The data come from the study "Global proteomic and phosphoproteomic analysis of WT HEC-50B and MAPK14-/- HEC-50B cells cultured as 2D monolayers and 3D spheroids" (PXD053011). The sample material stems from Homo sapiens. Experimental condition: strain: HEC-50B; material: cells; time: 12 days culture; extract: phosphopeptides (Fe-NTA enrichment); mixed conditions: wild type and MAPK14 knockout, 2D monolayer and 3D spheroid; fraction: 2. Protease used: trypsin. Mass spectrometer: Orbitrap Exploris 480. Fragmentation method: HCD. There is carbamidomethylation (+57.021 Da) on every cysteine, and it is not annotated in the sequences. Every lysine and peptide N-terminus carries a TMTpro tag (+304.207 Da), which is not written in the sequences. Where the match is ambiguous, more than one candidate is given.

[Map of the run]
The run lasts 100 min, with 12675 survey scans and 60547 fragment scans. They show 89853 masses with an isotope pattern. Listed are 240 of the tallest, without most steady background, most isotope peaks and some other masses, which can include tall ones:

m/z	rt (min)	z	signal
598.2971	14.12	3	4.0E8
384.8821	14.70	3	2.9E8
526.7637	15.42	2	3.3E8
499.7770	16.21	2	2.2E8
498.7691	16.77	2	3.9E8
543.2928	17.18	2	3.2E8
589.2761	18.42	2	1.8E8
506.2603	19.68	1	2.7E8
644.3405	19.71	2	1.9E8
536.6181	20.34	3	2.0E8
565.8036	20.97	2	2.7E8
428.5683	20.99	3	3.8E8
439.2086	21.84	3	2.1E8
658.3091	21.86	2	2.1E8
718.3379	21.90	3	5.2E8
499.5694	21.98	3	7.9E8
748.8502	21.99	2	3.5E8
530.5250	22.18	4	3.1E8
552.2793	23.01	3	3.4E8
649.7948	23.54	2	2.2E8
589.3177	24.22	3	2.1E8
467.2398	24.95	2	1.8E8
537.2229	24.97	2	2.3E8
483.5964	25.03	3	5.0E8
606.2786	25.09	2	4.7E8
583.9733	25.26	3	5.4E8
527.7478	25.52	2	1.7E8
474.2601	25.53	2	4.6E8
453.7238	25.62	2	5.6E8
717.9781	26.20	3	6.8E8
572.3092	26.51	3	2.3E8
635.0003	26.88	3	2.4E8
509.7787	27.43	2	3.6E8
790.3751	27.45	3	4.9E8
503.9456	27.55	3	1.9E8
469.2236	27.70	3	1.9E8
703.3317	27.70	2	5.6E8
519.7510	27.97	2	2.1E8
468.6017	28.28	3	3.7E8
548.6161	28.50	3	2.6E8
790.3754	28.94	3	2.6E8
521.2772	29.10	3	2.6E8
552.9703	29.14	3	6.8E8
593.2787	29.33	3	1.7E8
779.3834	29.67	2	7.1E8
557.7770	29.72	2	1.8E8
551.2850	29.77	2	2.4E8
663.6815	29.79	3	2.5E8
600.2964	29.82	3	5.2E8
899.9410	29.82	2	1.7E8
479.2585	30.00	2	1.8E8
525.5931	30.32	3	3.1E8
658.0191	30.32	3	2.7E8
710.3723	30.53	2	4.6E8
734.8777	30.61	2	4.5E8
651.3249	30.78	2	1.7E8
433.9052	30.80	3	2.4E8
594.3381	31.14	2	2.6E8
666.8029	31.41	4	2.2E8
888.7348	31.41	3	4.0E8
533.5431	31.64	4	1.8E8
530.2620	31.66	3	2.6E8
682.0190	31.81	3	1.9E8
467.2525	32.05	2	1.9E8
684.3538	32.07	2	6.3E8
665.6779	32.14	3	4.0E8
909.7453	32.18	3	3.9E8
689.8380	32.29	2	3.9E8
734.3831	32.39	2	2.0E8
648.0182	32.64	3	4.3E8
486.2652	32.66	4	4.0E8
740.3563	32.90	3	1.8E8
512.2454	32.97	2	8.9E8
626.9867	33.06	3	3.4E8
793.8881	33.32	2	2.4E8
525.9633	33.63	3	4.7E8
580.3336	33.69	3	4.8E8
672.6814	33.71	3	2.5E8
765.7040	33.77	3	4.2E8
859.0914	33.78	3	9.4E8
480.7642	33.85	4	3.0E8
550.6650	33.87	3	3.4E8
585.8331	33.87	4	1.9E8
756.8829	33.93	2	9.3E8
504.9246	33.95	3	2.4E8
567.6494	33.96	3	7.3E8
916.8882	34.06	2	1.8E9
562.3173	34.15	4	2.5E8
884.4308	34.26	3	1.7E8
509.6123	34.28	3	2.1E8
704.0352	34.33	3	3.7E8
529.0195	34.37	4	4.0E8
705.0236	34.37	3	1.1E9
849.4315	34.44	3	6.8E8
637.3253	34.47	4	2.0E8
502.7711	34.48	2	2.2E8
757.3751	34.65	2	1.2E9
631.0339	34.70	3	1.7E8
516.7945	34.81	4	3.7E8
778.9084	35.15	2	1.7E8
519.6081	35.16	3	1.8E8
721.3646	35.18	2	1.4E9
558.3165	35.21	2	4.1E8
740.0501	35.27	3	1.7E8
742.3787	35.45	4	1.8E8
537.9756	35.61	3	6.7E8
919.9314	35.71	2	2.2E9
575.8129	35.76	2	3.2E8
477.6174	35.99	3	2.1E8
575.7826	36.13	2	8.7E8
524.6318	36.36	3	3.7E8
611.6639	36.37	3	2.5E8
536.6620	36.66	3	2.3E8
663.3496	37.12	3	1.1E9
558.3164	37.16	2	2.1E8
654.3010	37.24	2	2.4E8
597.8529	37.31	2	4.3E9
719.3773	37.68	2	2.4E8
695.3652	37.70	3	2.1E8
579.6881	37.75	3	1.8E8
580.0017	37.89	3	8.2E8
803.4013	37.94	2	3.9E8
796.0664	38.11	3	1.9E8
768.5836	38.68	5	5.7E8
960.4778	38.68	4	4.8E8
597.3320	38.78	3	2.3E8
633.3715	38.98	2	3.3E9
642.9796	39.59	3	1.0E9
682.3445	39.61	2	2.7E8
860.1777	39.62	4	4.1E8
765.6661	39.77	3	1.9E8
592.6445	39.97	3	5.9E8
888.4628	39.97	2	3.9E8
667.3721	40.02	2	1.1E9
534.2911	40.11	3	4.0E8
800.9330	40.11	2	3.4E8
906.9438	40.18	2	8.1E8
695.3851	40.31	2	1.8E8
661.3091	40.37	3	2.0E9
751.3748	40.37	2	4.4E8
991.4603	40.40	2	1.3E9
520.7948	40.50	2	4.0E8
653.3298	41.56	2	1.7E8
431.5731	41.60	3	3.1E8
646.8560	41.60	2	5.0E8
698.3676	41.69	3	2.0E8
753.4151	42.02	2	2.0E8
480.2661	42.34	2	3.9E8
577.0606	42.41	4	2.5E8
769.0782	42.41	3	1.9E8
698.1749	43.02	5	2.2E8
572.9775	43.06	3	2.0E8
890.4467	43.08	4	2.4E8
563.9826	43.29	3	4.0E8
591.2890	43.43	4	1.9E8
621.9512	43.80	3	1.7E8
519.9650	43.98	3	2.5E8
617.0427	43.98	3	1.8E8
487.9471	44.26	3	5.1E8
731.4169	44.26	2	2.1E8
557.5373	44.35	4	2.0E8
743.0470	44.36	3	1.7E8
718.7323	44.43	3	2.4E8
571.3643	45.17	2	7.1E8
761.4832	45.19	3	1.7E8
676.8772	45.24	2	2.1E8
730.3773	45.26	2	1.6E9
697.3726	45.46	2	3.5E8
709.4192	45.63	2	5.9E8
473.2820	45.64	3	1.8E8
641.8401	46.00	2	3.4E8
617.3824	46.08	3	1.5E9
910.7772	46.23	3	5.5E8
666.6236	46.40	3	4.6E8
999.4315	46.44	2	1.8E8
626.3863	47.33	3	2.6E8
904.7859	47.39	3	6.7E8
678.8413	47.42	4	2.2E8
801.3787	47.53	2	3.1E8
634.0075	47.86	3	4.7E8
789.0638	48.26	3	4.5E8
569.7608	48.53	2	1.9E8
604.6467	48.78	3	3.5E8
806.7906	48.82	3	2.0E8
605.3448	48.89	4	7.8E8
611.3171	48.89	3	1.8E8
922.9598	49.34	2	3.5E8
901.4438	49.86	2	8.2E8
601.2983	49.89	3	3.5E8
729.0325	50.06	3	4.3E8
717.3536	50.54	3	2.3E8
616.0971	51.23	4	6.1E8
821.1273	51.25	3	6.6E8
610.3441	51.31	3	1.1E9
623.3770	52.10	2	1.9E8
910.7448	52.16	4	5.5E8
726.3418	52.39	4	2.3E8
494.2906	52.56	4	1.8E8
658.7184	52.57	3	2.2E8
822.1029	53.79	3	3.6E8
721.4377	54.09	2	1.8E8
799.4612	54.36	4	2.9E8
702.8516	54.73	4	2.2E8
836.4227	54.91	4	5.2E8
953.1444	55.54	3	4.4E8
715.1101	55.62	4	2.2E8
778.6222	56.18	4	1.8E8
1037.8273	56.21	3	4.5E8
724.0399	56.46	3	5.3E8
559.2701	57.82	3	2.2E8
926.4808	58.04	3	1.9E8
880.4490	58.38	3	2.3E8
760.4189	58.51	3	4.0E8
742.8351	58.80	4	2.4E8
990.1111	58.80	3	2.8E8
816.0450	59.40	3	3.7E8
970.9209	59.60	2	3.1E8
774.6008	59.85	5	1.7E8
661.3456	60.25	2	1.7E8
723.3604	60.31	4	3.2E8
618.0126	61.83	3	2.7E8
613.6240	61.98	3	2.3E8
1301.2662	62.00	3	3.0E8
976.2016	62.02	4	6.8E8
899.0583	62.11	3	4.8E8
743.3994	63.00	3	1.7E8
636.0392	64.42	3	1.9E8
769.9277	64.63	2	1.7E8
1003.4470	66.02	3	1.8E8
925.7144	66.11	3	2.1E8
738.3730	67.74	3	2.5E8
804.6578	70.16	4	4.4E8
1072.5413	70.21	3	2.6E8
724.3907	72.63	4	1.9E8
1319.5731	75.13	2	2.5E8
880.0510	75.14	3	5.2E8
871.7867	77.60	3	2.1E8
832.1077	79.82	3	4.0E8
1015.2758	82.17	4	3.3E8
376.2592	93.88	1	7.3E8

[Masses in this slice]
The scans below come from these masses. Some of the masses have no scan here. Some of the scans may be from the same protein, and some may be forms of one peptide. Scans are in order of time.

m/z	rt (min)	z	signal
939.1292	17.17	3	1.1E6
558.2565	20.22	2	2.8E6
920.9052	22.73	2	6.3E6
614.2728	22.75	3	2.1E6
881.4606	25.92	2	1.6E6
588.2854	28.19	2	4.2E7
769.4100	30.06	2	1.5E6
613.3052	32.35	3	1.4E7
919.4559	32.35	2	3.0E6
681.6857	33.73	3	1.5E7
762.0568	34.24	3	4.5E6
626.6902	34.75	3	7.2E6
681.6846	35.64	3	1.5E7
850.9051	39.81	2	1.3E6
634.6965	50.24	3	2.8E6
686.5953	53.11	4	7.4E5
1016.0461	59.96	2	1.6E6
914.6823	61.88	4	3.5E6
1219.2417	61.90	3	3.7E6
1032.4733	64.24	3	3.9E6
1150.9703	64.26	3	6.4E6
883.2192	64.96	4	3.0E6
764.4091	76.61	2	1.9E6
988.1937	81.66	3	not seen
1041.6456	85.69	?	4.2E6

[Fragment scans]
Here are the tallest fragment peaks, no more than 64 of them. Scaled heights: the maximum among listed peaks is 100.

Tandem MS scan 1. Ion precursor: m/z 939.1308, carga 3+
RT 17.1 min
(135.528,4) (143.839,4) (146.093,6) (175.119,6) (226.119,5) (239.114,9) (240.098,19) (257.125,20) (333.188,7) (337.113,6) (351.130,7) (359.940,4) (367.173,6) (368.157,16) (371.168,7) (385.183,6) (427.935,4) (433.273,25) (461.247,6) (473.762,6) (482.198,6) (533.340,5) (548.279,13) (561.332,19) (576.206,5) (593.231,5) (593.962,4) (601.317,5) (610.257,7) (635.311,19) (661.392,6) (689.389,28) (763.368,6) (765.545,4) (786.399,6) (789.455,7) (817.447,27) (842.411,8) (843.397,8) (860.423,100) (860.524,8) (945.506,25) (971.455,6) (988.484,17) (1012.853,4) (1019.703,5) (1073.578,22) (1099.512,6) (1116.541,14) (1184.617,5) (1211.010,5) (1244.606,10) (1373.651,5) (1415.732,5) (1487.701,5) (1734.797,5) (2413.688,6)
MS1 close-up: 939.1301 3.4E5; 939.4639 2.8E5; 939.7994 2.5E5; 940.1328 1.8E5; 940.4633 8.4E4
Annotation:
y_1	175.12
y_3	333.19
y_4	461.25
y_5	548.28
y_6	635.31
y_7	763.37
y_8	860.42
y_9	988.48
y_10	1116.54
y_11	1244.61
b_1	433.27
b_2	561.33
b_3	689.39
b_4	817.45
b_5	945.51
y_8-H2O	842.41
y_8-NH3	843.40
y_9-NH3	971.46
y_10-NH3	1099.51
a_2	533.34
a_3	661.39
a_4	789.46
int. QP	226.12
int. QQ	257.13
int. QQN	371.17
int. QQQ	385.18
Top candidate: QQQQQQQQNQQQQPQSSQGTR [very strong, 99%]
Protein: MYND-type zinc finger-containing chromatin reader ZMYND8 (ZMYND8, Q9ULU4)

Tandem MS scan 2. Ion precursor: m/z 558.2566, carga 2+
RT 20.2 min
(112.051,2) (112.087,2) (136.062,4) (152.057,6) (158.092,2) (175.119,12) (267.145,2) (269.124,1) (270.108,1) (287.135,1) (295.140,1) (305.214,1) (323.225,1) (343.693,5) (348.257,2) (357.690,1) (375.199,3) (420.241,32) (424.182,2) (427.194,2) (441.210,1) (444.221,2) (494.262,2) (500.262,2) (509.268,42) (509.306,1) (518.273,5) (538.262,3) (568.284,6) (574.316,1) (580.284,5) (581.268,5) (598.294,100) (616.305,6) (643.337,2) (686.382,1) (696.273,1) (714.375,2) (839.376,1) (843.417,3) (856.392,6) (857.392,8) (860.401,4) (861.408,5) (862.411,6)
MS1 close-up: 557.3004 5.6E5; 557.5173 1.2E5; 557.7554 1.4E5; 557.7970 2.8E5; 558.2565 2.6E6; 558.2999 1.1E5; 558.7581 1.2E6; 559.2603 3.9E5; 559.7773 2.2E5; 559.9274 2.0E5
Annotation:
y_1	175.12
y_3	375.20
y_6	696.27
b_1	420.24
b_3	574.32
y_1-NH3	158.09
y_2-NH3	287.14
y_4-H3PO4	444.22
y_6-H3PO4	598.29
b_4-H3PO4	643.34
b_5-H3PO4	714.38
b_6-H3PO4	843.42
precursor-H3PO4 2+	509.27
imm(R-NH3)	112.09
intact tag	305.21
Top candidate: DPGS[Phospho]AER [very strong, 99%]
Protein: MYND-type zinc finger-containing chromatin reader ZMYND8 (ZMYND8, Q9ULU4)

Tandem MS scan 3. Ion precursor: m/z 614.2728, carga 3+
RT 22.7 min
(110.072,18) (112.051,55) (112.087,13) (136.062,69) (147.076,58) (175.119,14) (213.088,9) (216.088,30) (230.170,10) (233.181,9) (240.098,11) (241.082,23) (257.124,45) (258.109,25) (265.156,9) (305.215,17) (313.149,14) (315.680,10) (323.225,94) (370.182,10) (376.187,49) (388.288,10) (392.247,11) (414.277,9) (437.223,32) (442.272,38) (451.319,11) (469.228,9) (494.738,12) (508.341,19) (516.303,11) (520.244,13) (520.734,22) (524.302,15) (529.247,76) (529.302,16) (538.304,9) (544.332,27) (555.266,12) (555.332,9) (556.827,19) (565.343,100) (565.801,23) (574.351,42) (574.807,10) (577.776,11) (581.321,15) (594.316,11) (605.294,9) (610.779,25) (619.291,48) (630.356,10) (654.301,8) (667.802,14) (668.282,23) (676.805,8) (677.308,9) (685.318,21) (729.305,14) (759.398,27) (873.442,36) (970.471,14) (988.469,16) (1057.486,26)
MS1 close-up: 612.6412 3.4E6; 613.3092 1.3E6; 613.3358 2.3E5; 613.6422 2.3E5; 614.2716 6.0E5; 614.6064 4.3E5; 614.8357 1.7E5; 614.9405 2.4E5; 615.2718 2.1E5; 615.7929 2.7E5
Annotation:
y_1	147.08
b_1	442.27
b_2	529.30
b_2 2+	265.16
b_3	630.36
b_3 2+	315.68
b_4	759.40
b_5	873.44
b_5 2+	437.22
b_6	988.47
b_6 2+	494.74
y_2-H2O	257.12
y_2-NH3	258.11
b_6-H2O	970.47
b_7-H3PO4	1057.49
b_7-H3PO4 2+	529.25
b_8-H3PO4 2+	577.78
b_9-H2O 2+	668.28
b_10-H3PO4 2+	685.32
a_1	414.28
int. PTN	313.15
imm(H)	110.07
intact tag	305.22
Top candidate: HSTENDS[Phospho]PTNVQQ [very strong, 99%]
Protein: Protein farnesyltransferase/geranylgeranyltransferase type-1 subunit alpha (FNTA, P49354)

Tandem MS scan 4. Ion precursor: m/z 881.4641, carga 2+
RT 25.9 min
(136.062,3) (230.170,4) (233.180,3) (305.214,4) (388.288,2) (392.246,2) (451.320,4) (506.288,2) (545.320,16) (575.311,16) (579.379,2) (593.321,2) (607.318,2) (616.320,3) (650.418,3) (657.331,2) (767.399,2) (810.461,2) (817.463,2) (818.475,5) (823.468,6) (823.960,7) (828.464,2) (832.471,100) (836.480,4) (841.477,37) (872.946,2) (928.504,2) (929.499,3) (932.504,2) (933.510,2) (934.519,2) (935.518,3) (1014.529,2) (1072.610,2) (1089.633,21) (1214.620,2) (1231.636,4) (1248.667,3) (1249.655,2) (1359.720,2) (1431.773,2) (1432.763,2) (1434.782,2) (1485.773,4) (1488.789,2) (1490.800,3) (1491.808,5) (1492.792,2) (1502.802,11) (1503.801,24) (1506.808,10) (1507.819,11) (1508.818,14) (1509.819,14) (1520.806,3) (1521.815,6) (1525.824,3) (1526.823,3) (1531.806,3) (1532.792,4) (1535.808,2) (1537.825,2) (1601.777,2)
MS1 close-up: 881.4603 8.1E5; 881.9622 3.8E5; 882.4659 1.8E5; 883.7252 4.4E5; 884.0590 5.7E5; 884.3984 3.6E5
Annotation:
y_1	451.32
y_2	579.38
y_3	650.42
y_5	836.48
y_7	1089.63
y_7 2+	545.32
b_1	392.25
b_2	506.29
y_5-H2O	818.48
y_7-NH3	1072.61
b_3-H3PO4	575.31
b_5-H3PO4	828.46
b_7-H3PO4	1014.53
b_9-H3PO4 2+	607.32
precursor-H3PO4 2+	832.47
precursor-NH3 2+	872.95
intact tag	305.21
Top candidate: SNS[Phospho]PRGEAQK [very strong, 99%]
Protein: Msx2-interacting protein (SPEN, Q96T58)

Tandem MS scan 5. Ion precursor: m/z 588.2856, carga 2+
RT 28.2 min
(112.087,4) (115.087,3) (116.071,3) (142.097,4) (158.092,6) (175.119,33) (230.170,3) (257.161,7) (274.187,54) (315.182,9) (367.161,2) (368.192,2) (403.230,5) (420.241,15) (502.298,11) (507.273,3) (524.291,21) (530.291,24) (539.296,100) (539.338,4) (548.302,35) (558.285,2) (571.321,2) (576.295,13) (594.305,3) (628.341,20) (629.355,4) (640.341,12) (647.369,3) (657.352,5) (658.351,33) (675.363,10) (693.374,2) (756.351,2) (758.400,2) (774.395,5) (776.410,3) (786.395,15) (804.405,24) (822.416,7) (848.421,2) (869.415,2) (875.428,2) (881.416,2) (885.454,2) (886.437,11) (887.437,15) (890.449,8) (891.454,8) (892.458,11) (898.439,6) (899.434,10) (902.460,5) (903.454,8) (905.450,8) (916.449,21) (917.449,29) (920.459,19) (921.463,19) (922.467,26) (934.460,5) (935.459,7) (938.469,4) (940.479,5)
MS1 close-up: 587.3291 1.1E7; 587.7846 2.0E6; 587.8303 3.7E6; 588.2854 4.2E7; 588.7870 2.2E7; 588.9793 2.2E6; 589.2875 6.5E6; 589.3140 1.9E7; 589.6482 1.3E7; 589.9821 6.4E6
Annotation:
y_1	175.12
y_2	274.19
y_3	403.23
y_4	502.30
b_1	420.24
b_2	507.27
y_1-NH3	158.09
y_2-NH3	257.16
y_5-H3PO4	571.32
y_6-H3PO4	658.35
b_3-H3PO4	576.30
b_4-H3PO4	675.36
b_5-H3PO4	804.41
precursor-H3PO4 2+	539.30
imm(R-NH3)	112.09
Top candidate: DSS[Phospho]VEVR [strong, 90%]
Protein: Eukaryotic translation initiation factor 3 subunit D (EIF3D, O15371)

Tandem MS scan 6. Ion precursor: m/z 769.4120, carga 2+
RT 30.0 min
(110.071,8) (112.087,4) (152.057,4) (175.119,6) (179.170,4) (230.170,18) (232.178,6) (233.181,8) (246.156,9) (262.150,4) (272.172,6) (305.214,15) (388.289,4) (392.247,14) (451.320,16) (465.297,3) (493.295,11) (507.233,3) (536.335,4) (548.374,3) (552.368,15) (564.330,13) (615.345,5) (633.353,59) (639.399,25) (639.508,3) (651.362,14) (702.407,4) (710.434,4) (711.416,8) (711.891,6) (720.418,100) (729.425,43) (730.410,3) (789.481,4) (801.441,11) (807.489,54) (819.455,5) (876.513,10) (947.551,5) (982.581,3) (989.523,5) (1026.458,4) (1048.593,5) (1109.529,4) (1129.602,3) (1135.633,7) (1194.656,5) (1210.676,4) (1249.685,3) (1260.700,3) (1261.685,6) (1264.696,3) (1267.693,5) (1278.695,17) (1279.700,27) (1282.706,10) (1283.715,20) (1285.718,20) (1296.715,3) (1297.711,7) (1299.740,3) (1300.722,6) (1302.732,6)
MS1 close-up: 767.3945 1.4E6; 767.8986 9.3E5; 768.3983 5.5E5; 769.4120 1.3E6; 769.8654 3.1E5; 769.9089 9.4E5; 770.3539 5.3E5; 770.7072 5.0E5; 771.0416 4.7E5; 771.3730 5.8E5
Annotation:
y_1	451.32
y_2	552.37
y_3	639.40
y_4	710.43
y_5	807.49
b_1	392.25
b_2	493.30
b_3	564.33
y_5-H2O	789.48
y_6-H3PO4	876.51
y_7-H3PO4	947.55
y_8-H3PO4	1048.59
b_4-H3PO4	633.35
b_5-H3PO4	730.41
b_6-H3PO4	801.44
b_8-H3PO4	989.52
a_2	465.30
a_3	536.34
precursor-H3PO4 2+	720.42
intact tag	305.21
Top candidate: STAS[Phospho]PASTK [very strong, 99%]
Protein: MYND-type zinc finger-containing chromatin reader ZMYND8 (ZMYND8, Q9ULU4)

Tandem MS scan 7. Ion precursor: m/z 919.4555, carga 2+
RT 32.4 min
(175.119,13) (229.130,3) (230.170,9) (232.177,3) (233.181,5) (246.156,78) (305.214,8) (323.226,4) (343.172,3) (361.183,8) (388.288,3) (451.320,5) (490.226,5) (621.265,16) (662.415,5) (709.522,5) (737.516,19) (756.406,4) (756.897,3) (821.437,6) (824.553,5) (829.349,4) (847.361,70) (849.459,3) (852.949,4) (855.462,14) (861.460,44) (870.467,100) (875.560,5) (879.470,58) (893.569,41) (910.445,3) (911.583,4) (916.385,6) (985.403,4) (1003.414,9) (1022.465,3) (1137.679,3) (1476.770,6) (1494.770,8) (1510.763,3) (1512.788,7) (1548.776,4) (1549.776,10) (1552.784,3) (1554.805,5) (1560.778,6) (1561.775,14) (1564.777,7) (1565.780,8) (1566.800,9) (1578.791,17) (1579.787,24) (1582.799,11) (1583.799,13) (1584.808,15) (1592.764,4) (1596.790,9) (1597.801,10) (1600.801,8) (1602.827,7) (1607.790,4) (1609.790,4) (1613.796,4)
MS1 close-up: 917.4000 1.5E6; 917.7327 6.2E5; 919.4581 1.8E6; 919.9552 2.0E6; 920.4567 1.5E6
Annotation:
y_1	175.12
y_2	246.16
y_3	361.18
y_4	490.23
y_5	621.27
y_7	847.36
b_1	737.52
b_2	824.55
b_8	1592.76
y_2-NH3	229.13
y_3-H2O	343.17
y_7-H2O	829.35
y_8-H3PO4	916.39
y_9-H3PO4	1003.41
b_3-H3PO4	893.57
b_8-H3PO4	1494.77
a_1	709.52
precursor-H3PO4 2+	870.47
precursor-H2O 2+	910.45
intact tag	305.21
Top candidate: KSS[Phospho]PEMEDAR [very strong, 99%]
Protein: Msx2-interacting protein (SPEN, Q96T58)

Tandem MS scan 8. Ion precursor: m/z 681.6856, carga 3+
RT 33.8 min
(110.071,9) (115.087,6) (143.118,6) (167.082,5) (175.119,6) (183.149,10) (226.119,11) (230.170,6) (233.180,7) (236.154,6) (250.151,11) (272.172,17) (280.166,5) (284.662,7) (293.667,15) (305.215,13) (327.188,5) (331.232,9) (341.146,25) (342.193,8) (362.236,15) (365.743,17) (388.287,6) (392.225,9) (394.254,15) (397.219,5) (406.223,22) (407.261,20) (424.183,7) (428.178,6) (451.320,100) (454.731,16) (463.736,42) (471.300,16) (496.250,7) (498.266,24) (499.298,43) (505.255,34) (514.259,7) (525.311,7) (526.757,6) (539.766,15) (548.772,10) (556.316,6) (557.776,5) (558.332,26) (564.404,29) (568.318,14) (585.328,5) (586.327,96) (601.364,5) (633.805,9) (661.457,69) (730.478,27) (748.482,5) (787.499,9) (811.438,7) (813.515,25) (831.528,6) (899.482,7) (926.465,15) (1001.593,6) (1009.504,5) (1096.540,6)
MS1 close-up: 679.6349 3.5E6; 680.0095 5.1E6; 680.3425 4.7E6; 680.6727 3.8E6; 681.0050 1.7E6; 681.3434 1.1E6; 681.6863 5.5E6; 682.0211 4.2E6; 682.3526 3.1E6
Annotation:
y_1	451.32
y_2	564.40
y_3	661.46
y_3 2+	331.23
b_1	362.24
b_2	499.30
b_2 2+	250.15
b_3	586.33
b_3 2+	293.67
b_4 2+	342.19
b_5	811.44
b_5 2+	406.22
b_6	926.47
b_6 2+	463.74
b_7 2+	514.26
b_8 2+	557.78
y_4-H3PO4	730.48
y_4-H3PO4 2+	365.74
y_5-H3PO4	831.53
b_3-H2O	568.32
b_3-H2O 2+	284.66
b_5-H2O 2+	397.22
b_6-H2O 2+	454.73
b_7-H2O	1009.50
b_7-H2O 2+	505.26
b_8-H2O	1096.54
b_8-H2O 2+	548.77
a_2	471.30
a_3	558.33
int. PQ	226.12
int. PQD	341.15
int. SPQD	428.18
imm(H)	110.07
intact tag	305.22
Top candidate: GHSPQDTSTS[Phospho]PIK [strong, 90%]
Protein: MYND-type zinc finger-containing chromatin reader ZMYND8 (ZMYND8, Q9ULU4)

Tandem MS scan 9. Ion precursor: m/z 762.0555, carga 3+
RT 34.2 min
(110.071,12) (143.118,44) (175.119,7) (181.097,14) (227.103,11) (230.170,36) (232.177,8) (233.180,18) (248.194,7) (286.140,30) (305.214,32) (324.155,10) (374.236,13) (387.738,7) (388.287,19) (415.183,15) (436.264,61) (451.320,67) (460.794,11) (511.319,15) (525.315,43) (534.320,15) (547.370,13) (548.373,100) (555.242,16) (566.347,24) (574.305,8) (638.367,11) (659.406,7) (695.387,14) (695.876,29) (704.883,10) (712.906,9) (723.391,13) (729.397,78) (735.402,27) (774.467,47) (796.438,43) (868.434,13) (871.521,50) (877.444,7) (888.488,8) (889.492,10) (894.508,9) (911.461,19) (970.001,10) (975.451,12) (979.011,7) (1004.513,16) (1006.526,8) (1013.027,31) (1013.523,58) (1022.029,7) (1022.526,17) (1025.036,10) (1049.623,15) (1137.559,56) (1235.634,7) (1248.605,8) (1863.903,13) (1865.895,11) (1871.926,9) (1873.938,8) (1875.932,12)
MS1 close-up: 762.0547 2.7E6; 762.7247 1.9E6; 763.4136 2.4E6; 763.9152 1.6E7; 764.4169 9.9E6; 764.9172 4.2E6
Annotation:
y_1	451.32
y_2	566.35
y_3	695.39
y_4	796.44
y_5	911.46
y_7	1137.56
b_4 2+	574.31
b_3-H3PO4 2+	460.79
b_4-H3PO4	1049.62
b_4-H3PO4 2+	525.32
b_6-H3PO4 2+	638.37
b_7-H3PO4 2+	695.88
b_10-H3PO4 2+	868.43
precursor-H3PO4 3+	729.40
intact tag	305.21
Top candidate: S[Phospho]KNEPEDTEDK [very strong, 99%]
Protein: MYND-type zinc finger-containing chromatin reader ZMYND8 (ZMYND8, Q9ULU4)

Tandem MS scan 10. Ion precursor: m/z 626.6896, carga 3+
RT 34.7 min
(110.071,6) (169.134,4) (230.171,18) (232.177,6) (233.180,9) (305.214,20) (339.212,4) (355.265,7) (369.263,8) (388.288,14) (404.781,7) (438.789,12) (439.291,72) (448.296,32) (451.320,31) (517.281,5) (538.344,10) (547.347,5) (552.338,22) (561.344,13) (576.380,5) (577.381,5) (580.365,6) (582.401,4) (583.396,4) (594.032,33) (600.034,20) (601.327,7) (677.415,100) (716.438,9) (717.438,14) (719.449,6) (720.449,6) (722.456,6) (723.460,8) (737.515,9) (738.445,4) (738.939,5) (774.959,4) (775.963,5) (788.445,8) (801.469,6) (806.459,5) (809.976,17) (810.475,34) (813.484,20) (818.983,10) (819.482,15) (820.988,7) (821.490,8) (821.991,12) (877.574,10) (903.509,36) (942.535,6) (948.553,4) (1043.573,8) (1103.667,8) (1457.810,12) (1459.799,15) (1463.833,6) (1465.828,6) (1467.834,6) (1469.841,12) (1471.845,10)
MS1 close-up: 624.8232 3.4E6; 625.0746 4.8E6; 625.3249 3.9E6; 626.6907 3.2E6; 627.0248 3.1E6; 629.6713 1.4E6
Annotation:
y_1	451.32
y_2	580.37
y_3	677.42
y_3 2+	339.21
y_4	806.46
y_5	903.51
b_1	737.52
b_1 2+	369.26
b_2 2+	404.78
b_5 2+	601.33
y_4-H2O	788.45
y_7-H3PO4	1043.57
b_3-H3PO4	877.57
b_3-H3PO4 2+	439.29
b_5-H3PO4	1103.67
b_5-H3PO4 2+	552.34
precursor-H3PO4 3+	594.03
intact tag	305.21
Top candidate: KAS[Phospho]PEPEK [very strong, 99%]
Protein: MYND-type zinc finger-containing chromatin reader ZMYND8 (ZMYND8, Q9ULU4)

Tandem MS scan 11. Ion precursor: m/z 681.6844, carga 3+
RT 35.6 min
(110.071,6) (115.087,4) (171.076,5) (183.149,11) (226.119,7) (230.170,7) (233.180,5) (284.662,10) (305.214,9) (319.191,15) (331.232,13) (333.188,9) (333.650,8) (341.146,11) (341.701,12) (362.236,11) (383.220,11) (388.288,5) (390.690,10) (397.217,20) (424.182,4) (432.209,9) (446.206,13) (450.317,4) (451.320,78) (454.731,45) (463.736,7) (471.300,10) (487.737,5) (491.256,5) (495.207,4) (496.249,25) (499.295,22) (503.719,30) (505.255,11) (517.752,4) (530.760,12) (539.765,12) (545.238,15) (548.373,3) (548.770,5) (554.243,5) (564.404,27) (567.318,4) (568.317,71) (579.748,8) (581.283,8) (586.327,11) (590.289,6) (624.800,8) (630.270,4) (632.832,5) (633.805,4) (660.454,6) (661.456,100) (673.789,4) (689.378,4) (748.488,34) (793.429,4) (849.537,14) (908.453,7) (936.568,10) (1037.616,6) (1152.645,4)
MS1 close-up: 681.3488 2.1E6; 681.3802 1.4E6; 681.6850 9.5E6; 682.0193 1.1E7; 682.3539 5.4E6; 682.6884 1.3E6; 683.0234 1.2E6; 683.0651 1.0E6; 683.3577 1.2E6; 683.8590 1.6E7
The same precursor as scan 8, but 2 min later. A modification may sit on another residue here, which would move the fragments between the two sites. Recurring here: that scan's b_1, b_2, y_1, y_2, y_3 and y_3 2+.
Annotation:
y_1	451.32
y_2	564.40
y_3	661.46
y_3 2+	331.23
y_4	748.49
y_5	849.54
y_6	936.57
y_7	1037.62
y_8	1152.65
y_10 2+	689.38
b_1	362.24
b_2	499.30
b_3 2+	333.65
b_5 2+	446.21
b_6 2+	503.72
b_7 2+	554.24
b_3-H3PO4	568.32
b_3-H3PO4 2+	284.66
b_4-H3PO4 2+	333.19
b_5-H3PO4	793.43
b_5-H3PO4 2+	397.22
b_6-H3PO4	908.45
b_6-H3PO4 2+	454.73
b_6-NH3 2+	495.21
b_7-H3PO4 2+	505.26
b_7-H2O 2+	545.24
b_8-H3PO4 2+	548.77
a_2	471.30
int. PQ	226.12
int. PQD	341.15
int. PQDTST	630.27
imm(H)	110.07
intact tag	305.21
Top candidate: GHS[Phospho]PQDTSTSPIK [very strong, 99%]
Protein: MYND-type zinc finger-containing chromatin reader ZMYND8 (ZMYND8, Q9ULU4)

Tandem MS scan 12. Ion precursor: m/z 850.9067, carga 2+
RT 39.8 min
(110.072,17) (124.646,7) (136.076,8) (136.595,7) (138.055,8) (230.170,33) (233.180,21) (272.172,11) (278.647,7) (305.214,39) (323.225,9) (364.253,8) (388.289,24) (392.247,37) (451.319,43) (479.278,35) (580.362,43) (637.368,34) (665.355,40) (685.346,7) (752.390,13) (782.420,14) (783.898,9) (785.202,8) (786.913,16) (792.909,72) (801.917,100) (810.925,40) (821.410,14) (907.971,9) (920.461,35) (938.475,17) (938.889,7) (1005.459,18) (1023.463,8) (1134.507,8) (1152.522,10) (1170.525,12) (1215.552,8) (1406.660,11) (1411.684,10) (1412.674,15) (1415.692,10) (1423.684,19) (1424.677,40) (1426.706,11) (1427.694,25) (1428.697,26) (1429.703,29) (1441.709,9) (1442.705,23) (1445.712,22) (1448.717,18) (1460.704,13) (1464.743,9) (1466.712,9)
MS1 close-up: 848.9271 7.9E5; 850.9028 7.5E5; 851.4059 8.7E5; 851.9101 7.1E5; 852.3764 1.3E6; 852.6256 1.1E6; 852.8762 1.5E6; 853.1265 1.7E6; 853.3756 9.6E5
Annotation:
y_1	451.32
y_2	580.36
y_4	782.42
b_1	392.25
b_2	479.28
b_3	665.36
b_4	752.39
y_6-H3PO4	938.48
b_5-H3PO4	821.41
b_7-H3PO4	1023.46
a_1	364.25
a_3	637.37
precursor-H3PO4 2+	801.92
intact tag	305.21
Top candidate: SSWSS[Phospho]SDEK [strong, 95%]
Protein: MYND-type zinc finger-containing chromatin reader ZMYND8 (ZMYND8, Q9ULU4)

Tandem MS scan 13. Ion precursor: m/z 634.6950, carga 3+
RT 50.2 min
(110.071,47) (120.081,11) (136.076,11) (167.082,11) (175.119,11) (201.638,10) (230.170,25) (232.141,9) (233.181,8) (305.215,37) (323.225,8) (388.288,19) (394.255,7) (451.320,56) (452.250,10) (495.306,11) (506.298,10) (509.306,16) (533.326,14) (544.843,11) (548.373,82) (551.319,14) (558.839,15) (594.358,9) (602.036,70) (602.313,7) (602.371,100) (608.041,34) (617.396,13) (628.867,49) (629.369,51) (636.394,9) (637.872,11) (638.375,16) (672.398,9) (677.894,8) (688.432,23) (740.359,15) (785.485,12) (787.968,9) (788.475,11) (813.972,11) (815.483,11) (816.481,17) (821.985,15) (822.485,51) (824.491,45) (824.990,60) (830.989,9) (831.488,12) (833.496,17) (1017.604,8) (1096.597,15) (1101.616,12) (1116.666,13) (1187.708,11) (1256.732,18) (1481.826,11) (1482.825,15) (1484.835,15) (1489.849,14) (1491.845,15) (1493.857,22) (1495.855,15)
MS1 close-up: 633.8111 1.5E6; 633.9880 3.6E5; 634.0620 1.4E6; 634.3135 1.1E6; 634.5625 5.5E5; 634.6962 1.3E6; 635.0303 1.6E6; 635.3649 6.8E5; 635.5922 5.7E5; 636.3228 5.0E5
Annotation:
y_1	451.32
y_2	548.37
b_2	533.33
b_6	1017.60
b_6 2+	509.31
b_7	1116.67
b_7 2+	558.84
b_8	1187.71
b_8 2+	594.36
y_3-H3PO4	617.40
y_4-H3PO4	688.43
y_5-H3PO4 2+	394.26
y_9-H3PO4 2+	636.39
b_3-NH3	672.40
b_4-NH3	785.49
b_9-H3PO4	1256.73
b_9-H3PO4 2+	628.87
precursor-H3PO4 3+	602.04
intact tag	305.22
precursor-H3PO4 3+ M+1	602.37
b_9-H3PO4 2+ M+1	629.37
Top candidate: LDRLNTVAS[Phospho]PK [very strong, 99%]
Protein: Msx2-interacting protein (SPEN, Q96T58)

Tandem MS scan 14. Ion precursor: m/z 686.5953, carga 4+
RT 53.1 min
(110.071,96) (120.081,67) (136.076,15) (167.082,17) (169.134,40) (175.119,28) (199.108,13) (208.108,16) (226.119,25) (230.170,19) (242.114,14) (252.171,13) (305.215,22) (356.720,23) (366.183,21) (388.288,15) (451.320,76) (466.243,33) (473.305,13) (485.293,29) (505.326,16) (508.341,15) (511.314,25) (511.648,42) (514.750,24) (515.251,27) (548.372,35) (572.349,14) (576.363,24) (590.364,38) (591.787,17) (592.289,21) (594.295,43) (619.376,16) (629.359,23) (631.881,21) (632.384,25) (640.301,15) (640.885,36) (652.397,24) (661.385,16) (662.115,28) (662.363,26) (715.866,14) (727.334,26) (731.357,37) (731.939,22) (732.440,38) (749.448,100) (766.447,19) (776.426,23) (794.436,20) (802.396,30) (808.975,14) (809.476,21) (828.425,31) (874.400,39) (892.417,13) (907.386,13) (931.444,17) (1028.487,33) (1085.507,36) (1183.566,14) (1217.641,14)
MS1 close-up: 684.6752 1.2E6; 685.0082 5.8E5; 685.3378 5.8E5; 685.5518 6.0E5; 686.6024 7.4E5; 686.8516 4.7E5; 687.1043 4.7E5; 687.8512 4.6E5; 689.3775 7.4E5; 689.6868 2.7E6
Annotation:
y_1	451.32
y_2	508.34
y_4	652.40
y_5	749.45
y_11 2+	715.87
y_13 2+	828.43
b_5	892.42
b_2-H3PO4	473.31
b_3-H2O	640.30
b_4-H2O	727.33
b_5-H3PO4	794.44
b_5-H2O	874.40
int. PGS	242.11
imm(H)	110.07
imm(F)	120.08
intact tag	305.22
Top candidate: S[Phospho]VSSFPVPQDNVDTHPGSGK [moderate, 65%]; alternatively SVS[Phospho]SFPVPQDNVDTHPGSGK [very weak, 20%]
Too few site-determining ions to place the modification firmly.
Protein: Autophagy-related protein 16-1 (ATG16L1, Q676U5)

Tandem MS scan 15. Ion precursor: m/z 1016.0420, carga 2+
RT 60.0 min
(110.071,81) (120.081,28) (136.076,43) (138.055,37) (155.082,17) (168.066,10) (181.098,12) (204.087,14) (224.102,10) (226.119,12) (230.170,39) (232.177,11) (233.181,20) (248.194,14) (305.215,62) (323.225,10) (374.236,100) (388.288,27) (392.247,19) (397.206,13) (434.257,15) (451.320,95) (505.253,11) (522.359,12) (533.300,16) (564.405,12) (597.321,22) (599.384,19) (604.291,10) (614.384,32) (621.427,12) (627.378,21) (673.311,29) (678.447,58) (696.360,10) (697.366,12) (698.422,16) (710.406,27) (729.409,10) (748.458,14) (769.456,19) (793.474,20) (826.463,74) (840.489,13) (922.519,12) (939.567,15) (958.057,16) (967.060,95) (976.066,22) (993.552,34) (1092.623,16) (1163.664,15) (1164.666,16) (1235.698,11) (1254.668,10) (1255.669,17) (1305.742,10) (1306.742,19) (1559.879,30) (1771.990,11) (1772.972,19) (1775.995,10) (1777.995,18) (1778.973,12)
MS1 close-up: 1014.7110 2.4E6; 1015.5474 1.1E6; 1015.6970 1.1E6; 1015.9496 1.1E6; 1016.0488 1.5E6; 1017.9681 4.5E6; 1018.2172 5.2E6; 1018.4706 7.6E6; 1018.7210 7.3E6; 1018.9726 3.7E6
Annotation:
y_1	451.32
y_2	564.41
y_3	621.43
y_4	678.45
y_5	793.47
y_6	922.52
y_7	993.55
y_8	1092.62
y_9	1163.66
y_11	1305.74
b_4-H3PO4	627.38
b_5-H3PO4	698.42
b_6-H3PO4	769.46
b_7-H3PO4	840.49
b_8-H3PO4	939.57
b_11-H3PO4	1254.67
intact tag	305.22
y_9 M+1	1164.67
b_11-H3PO4 M+1	1255.67
y_11 M+1	1306.74
Top candidate: S[Phospho]PGVAAAVAEDGGLK at M+1 [very strong, 99%]
Protein: DCN1-like protein 5 (DCUN1D5, Q9BTE7)

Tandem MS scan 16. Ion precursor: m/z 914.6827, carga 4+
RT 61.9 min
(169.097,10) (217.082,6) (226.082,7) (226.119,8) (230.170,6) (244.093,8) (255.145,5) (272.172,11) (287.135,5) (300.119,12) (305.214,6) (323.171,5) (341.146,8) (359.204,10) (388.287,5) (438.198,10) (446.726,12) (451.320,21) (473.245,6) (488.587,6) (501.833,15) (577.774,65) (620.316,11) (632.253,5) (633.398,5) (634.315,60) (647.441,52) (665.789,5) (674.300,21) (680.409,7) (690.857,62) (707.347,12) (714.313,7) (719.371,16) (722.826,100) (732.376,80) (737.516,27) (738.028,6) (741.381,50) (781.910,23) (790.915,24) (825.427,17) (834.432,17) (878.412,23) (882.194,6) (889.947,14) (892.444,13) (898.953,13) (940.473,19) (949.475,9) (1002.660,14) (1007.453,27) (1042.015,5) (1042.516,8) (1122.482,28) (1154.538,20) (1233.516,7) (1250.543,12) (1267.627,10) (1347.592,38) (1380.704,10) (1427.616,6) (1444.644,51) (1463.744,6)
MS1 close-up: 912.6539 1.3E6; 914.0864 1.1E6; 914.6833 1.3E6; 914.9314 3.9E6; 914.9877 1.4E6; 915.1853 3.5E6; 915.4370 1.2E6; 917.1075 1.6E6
Annotation:
y_2	272.17
y_3	359.20
y_4	473.25
y_5	620.32
y_6	707.35
y_8	878.41
y_9	1007.45
y_10	1122.48
y_11	1250.54
y_12	1347.59
y_12 2+	674.30
y_13	1444.64
y_13 2+	722.83
b_5	892.44
b_5 2+	446.73
b_7	1154.54
b_7 2+	577.77
b_8	1267.63
b_8 2+	634.32
b_9	1380.70
b_9 2+	690.86
b_10 2+	741.38
b_11 2+	790.92
b_12 2+	834.43
b_13 2+	898.95
b_14 2+	949.48
b_16 2+	1042.02
y_2-NH3	255.15
y_11-NH3	1233.52
y_12-NH3 2+	665.79
y_13-NH3	1427.62
y_13-NH3 2+	714.31
b_10-H2O	1463.74
b_10-H2O 2+	732.38
b_11-H2O 2+	781.91
b_12-H2O 2+	825.43
b_13-H2O 2+	889.95
b_14-H2O 2+	940.47
int. SE	217.08
int. NE-H2O	226.08
int. PQ	226.12
int. NE	244.09
int. TAN	287.14
int. PPQ	323.17
int. NEP	341.15
int. NEPP	438.20
intact tag	305.21
b_16 2+ M+1	1042.52
Top candidate: RDNSDFDLLTVSETANEPPQDEGNSFNSPR [very strong, 99%]
Protein: Eukaryotic translation initiation factor 3 subunit D (EIF3D, O15371)

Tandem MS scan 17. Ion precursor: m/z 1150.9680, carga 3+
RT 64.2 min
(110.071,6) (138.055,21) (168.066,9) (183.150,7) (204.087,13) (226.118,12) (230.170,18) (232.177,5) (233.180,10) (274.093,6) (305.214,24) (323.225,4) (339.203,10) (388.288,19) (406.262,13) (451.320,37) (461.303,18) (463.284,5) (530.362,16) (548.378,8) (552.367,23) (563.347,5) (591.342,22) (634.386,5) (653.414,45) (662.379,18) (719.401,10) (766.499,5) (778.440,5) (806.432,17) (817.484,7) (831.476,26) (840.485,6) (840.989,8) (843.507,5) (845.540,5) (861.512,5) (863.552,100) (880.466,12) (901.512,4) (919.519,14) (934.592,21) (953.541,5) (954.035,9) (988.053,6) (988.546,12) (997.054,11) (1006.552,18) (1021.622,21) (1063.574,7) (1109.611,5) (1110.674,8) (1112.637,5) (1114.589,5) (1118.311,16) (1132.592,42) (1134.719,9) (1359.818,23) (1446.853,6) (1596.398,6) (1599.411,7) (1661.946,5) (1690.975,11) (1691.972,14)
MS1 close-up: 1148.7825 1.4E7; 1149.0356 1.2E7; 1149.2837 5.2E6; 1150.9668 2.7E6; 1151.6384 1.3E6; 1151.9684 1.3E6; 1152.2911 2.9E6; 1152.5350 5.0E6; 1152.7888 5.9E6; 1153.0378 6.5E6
Annotation:
y_1	451.32
y_2	552.37
y_3	653.41
y_4	766.50
y_5	863.55
y_6	934.59
y_7	1021.62
y_10	1359.82
y_11	1446.85
y_13	1690.98
y_15 2+	1110.67
b_1	406.26
b_2	463.28
b_3	591.34
b_4	662.38
b_5	719.40
b_6	806.43
b_7	919.52
b_8	1006.55
b_9	1063.57
b_12 2+	880.47
y_5-H2O	845.54
b_7-H2O	901.51
b_8-H2O	988.55
b_10-H3PO4	1132.59
b_12-H3PO4	1661.95
b_12-H3PO4 2+	831.48
b_14-H3PO4 2+	953.54
b_15-H3PO4 2+	997.05
b_17-H3PO4 2+	1109.61
a_3	563.35
a_4	634.39
a_6	778.44
int. PQ	226.12
int. PQL	339.20
int. PK	530.36
int. PKPFS	861.51
intact tag	305.21
b_14-H3PO4 2+ M+1	954.04
y_13 M+1	1691.97
Top candidate: TGQAGSLSGS[Phospho]PKPFSPQLSAPITTK at M+1 [very strong, 99%]
Protein: MYND-type zinc finger-containing chromatin reader ZMYND8 (ZMYND8, Q9ULU4)

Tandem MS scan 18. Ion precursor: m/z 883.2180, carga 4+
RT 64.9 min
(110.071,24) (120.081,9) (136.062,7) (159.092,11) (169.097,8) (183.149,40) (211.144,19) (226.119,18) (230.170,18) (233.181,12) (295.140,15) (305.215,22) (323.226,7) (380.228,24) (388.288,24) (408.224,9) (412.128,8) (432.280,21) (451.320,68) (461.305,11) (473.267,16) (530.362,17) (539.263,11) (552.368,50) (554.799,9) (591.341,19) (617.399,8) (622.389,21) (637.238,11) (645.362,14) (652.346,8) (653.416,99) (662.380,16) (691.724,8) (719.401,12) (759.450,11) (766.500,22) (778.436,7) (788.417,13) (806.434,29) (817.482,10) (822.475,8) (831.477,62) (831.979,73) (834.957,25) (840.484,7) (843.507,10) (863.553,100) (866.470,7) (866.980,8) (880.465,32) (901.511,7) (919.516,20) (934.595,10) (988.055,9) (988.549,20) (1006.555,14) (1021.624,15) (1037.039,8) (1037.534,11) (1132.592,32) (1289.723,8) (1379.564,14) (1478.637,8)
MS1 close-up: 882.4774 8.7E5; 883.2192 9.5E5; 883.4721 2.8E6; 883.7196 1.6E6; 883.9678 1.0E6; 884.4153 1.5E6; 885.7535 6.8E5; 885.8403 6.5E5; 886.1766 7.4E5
Annotation:
y_1	451.32
y_2	552.37
y_3	653.42
y_4	766.50
y_5	863.55
y_5 2+	432.28
y_6	934.60
y_7	1021.62
b_3	591.34
b_4	662.38
b_5	719.40
b_6	806.43
b_7	919.52
b_8	1006.56
b_12 2+	880.47
b_6-H2O	788.42
b_7-H2O	901.51
b_10-H3PO4	1132.59
b_12-H3PO4 2+	831.48
b_15-H3PO4 2+	1037.04
a_6	778.44
int. AP	169.10
int. PI-CO	183.15
int. PI	211.14
int. PQ	226.12
int. PFS[Phospho]	412.13
int. PK	530.36
int. PFS[Phospho]PQ	637.24
imm(F)	120.08
intact tag	305.22
b_12-H3PO4 2+ M+1	831.98
b_15-H3PO4 2+ M+1	1037.53
Top candidate: TGQAGSLSGS[Phospho]PKPFS[Phospho]PQLSAPITTK [very strong, 98%]
Protein: MYND-type zinc finger-containing chromatin reader ZMYND8 (ZMYND8, Q9ULU4)

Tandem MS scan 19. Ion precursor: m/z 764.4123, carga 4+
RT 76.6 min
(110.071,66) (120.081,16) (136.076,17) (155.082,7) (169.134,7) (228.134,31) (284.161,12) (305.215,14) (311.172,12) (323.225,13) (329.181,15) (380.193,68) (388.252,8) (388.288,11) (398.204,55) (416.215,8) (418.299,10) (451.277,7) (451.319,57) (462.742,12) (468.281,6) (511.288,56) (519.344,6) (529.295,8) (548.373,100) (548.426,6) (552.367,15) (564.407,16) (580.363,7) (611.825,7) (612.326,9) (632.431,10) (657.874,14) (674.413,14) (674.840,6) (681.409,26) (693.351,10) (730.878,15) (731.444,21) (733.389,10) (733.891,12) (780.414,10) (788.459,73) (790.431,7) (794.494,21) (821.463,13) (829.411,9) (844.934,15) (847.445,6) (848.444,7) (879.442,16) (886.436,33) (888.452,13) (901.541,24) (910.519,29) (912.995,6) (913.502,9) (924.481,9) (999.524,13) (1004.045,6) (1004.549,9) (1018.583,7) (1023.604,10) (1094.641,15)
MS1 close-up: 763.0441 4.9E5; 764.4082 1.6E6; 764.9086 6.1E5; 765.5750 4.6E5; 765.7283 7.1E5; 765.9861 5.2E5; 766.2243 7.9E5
Annotation:
y_1	451.32
y_2	552.37
y_3	681.41
y_4	794.49
y_6	1018.58
y_13 2+	821.46
y_21 3+	879.44
b_1	418.30
b_2	519.34
b_3	632.43
b_5	910.52
b_6	1023.60
b_7	1094.64
b_9-H3PO4 2+	657.87
b_15-H3PO4 2+	913.00
int. GVA	228.13
int. HIE	380.19
imm(H)	110.07
imm(Y)	136.08
intact tag	305.22
b_15-H3PO4 2+ M+1	913.50
Top candidate: LTLYDIAHT[Phospho]PGVAADLSHIETK at M+1 [very strong, 99%]
Protein: Malate dehydrogenase, mitochondrial (MDH2, P40926)

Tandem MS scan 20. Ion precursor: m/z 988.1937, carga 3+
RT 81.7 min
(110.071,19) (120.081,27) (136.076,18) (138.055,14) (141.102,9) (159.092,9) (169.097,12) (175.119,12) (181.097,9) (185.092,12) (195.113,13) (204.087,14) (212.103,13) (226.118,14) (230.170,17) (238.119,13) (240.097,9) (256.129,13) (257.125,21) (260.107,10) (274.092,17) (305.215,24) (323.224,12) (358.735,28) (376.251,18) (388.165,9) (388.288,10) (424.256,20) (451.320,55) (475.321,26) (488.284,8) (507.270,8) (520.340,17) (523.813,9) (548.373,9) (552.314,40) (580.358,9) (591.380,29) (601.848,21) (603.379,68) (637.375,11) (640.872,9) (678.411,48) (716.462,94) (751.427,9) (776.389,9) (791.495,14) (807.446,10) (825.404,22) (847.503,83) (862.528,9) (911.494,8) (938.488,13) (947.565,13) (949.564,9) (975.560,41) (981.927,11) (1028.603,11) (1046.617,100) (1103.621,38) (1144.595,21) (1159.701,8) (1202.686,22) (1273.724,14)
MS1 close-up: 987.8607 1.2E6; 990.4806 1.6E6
Annotation:
y_1	451.32
y_4	776.39
y_8	1144.60
b_1	376.25
b_2	475.32
b_3	603.38
b_4	716.46
b_5	847.50
b_6	975.56
b_7	1103.62
b_8	1202.69
b_9	1273.72
y_2-H3PO4	520.34
y_3-H3PO4	591.38
y_4-H3PO4	678.41
y_5-H3PO4	791.50
y_6-H3PO4	862.53
y_7-H3PO4	949.56
y_8-H3PO4	1046.62
y_8-H3PO4 2+	523.81
y_9-H3PO4	1159.70
y_9-H3PO4 2+	580.36
a_6	947.57
int. PS	185.09
int. PSA-H2O	238.12
int. PSA	256.13
int. QQ	257.13
int. MQ	260.11
int. MQQ	388.17
intact tag	305.22
Top candidate: AVQLMQQVASNGATLPSALSAS[Phospho]K at M+2 [moderate, 80%]; alternatively AVQLMQQVASN[Deamidated]GATLPSALS[Phospho]ASK at M+1 [very weak, 10%]
Protein: BAR/IMD domain-containing adapter protein 2 (BAIAP2, Q9UQB8)

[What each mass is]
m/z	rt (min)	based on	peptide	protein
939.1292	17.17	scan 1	QQQQQQQQNQQQQPQSSQGTR	ZMYND8
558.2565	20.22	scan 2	DPGS[Phospho]AER	ZMYND8
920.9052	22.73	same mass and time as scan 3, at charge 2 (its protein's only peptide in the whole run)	HSTENDS[Phospho]PTNVQQ	FNTA (rests on one peptide)
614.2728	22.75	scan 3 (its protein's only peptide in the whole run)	HSTENDS[Phospho]PTNVQQ	FNTA (rests on one peptide)
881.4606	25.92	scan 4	SNS[Phospho]PRGEAQK	SPEN
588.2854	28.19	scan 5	DSS[Phospho]VEVR	EIF3D
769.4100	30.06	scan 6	STAS[Phospho]PASTK	ZMYND8
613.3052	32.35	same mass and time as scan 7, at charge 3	KSS[Phospho]PEMEDAR	SPEN
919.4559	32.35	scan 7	KSS[Phospho]PEMEDAR	SPEN
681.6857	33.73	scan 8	GHSPQDTSTS[Phospho]PIK	ZMYND8
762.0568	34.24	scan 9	S[Phospho]KNEPEDTEDK	ZMYND8
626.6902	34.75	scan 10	KAS[Phospho]PEPEK	ZMYND8
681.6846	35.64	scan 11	GHS[Phospho]PQDTSTSPIK	ZMYND8
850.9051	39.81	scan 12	SSWSS[Phospho]SDEK	ZMYND8
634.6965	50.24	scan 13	LDRLNTVAS[Phospho]PK	SPEN
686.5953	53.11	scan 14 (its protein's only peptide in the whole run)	S[Phospho]VSSFPVPQDNVDTHPGSGK (site uncertain)	ATG16L1 (rests on one peptide)
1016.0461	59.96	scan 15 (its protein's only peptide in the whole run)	S[Phospho]PGVAAAVAEDGGLK at M+1	DCUN1D5 (rests on one peptide)
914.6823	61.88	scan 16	RDNSDFDLLTVSETANEPPQDEGNSFNSPR	EIF3D
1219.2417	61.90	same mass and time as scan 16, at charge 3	RDNSDFDLLTVSETANEPPQDEGNSFNSPR	EIF3D
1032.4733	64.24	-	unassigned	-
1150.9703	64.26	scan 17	TGQAGSLSGS[Phospho]PKPFSPQLSAPITTK at M+1	ZMYND8
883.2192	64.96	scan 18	TGQAGSLSGS[Phospho]PKPFS[Phospho]PQLSAPITTK	ZMYND8
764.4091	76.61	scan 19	LTLYDIAHT[Phospho]PGVAADLSHIETK at M+1	MDH2
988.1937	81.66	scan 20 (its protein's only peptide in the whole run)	AVQLMQQVASNGATLPSALSAS[Phospho]K at M+2 (modification uncertain)	BAIAP2 (rests on one peptide)
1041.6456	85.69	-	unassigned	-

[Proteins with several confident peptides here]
- Scans 1, 2, 6, 8, 9, 10, 11, 12, 17 and 18: 8 peptides of MYND-type zinc finger-containing chromatin reader ZMYND8 (ZMYND8, Q9ULU4). These scans cover residues 9-15, 31-43, 472-505, 610-620, 666-673, 840-860 and 1149-1157 of its 1186 residues.
- Scans 4, 7 and 13: 3 peptides of Msx2-interacting protein (SPEN, Q96T58). These scans cover residues 1004-1013, 1054-1064 and 1855-1864 of its 3664 residues.
- Scans 5 and 16: 2 peptides of Eukaryotic translation initiation factor 3 subunit D (EIF3D, O15371). These scans cover residues 159-165 and 281-310 of its 548 residues.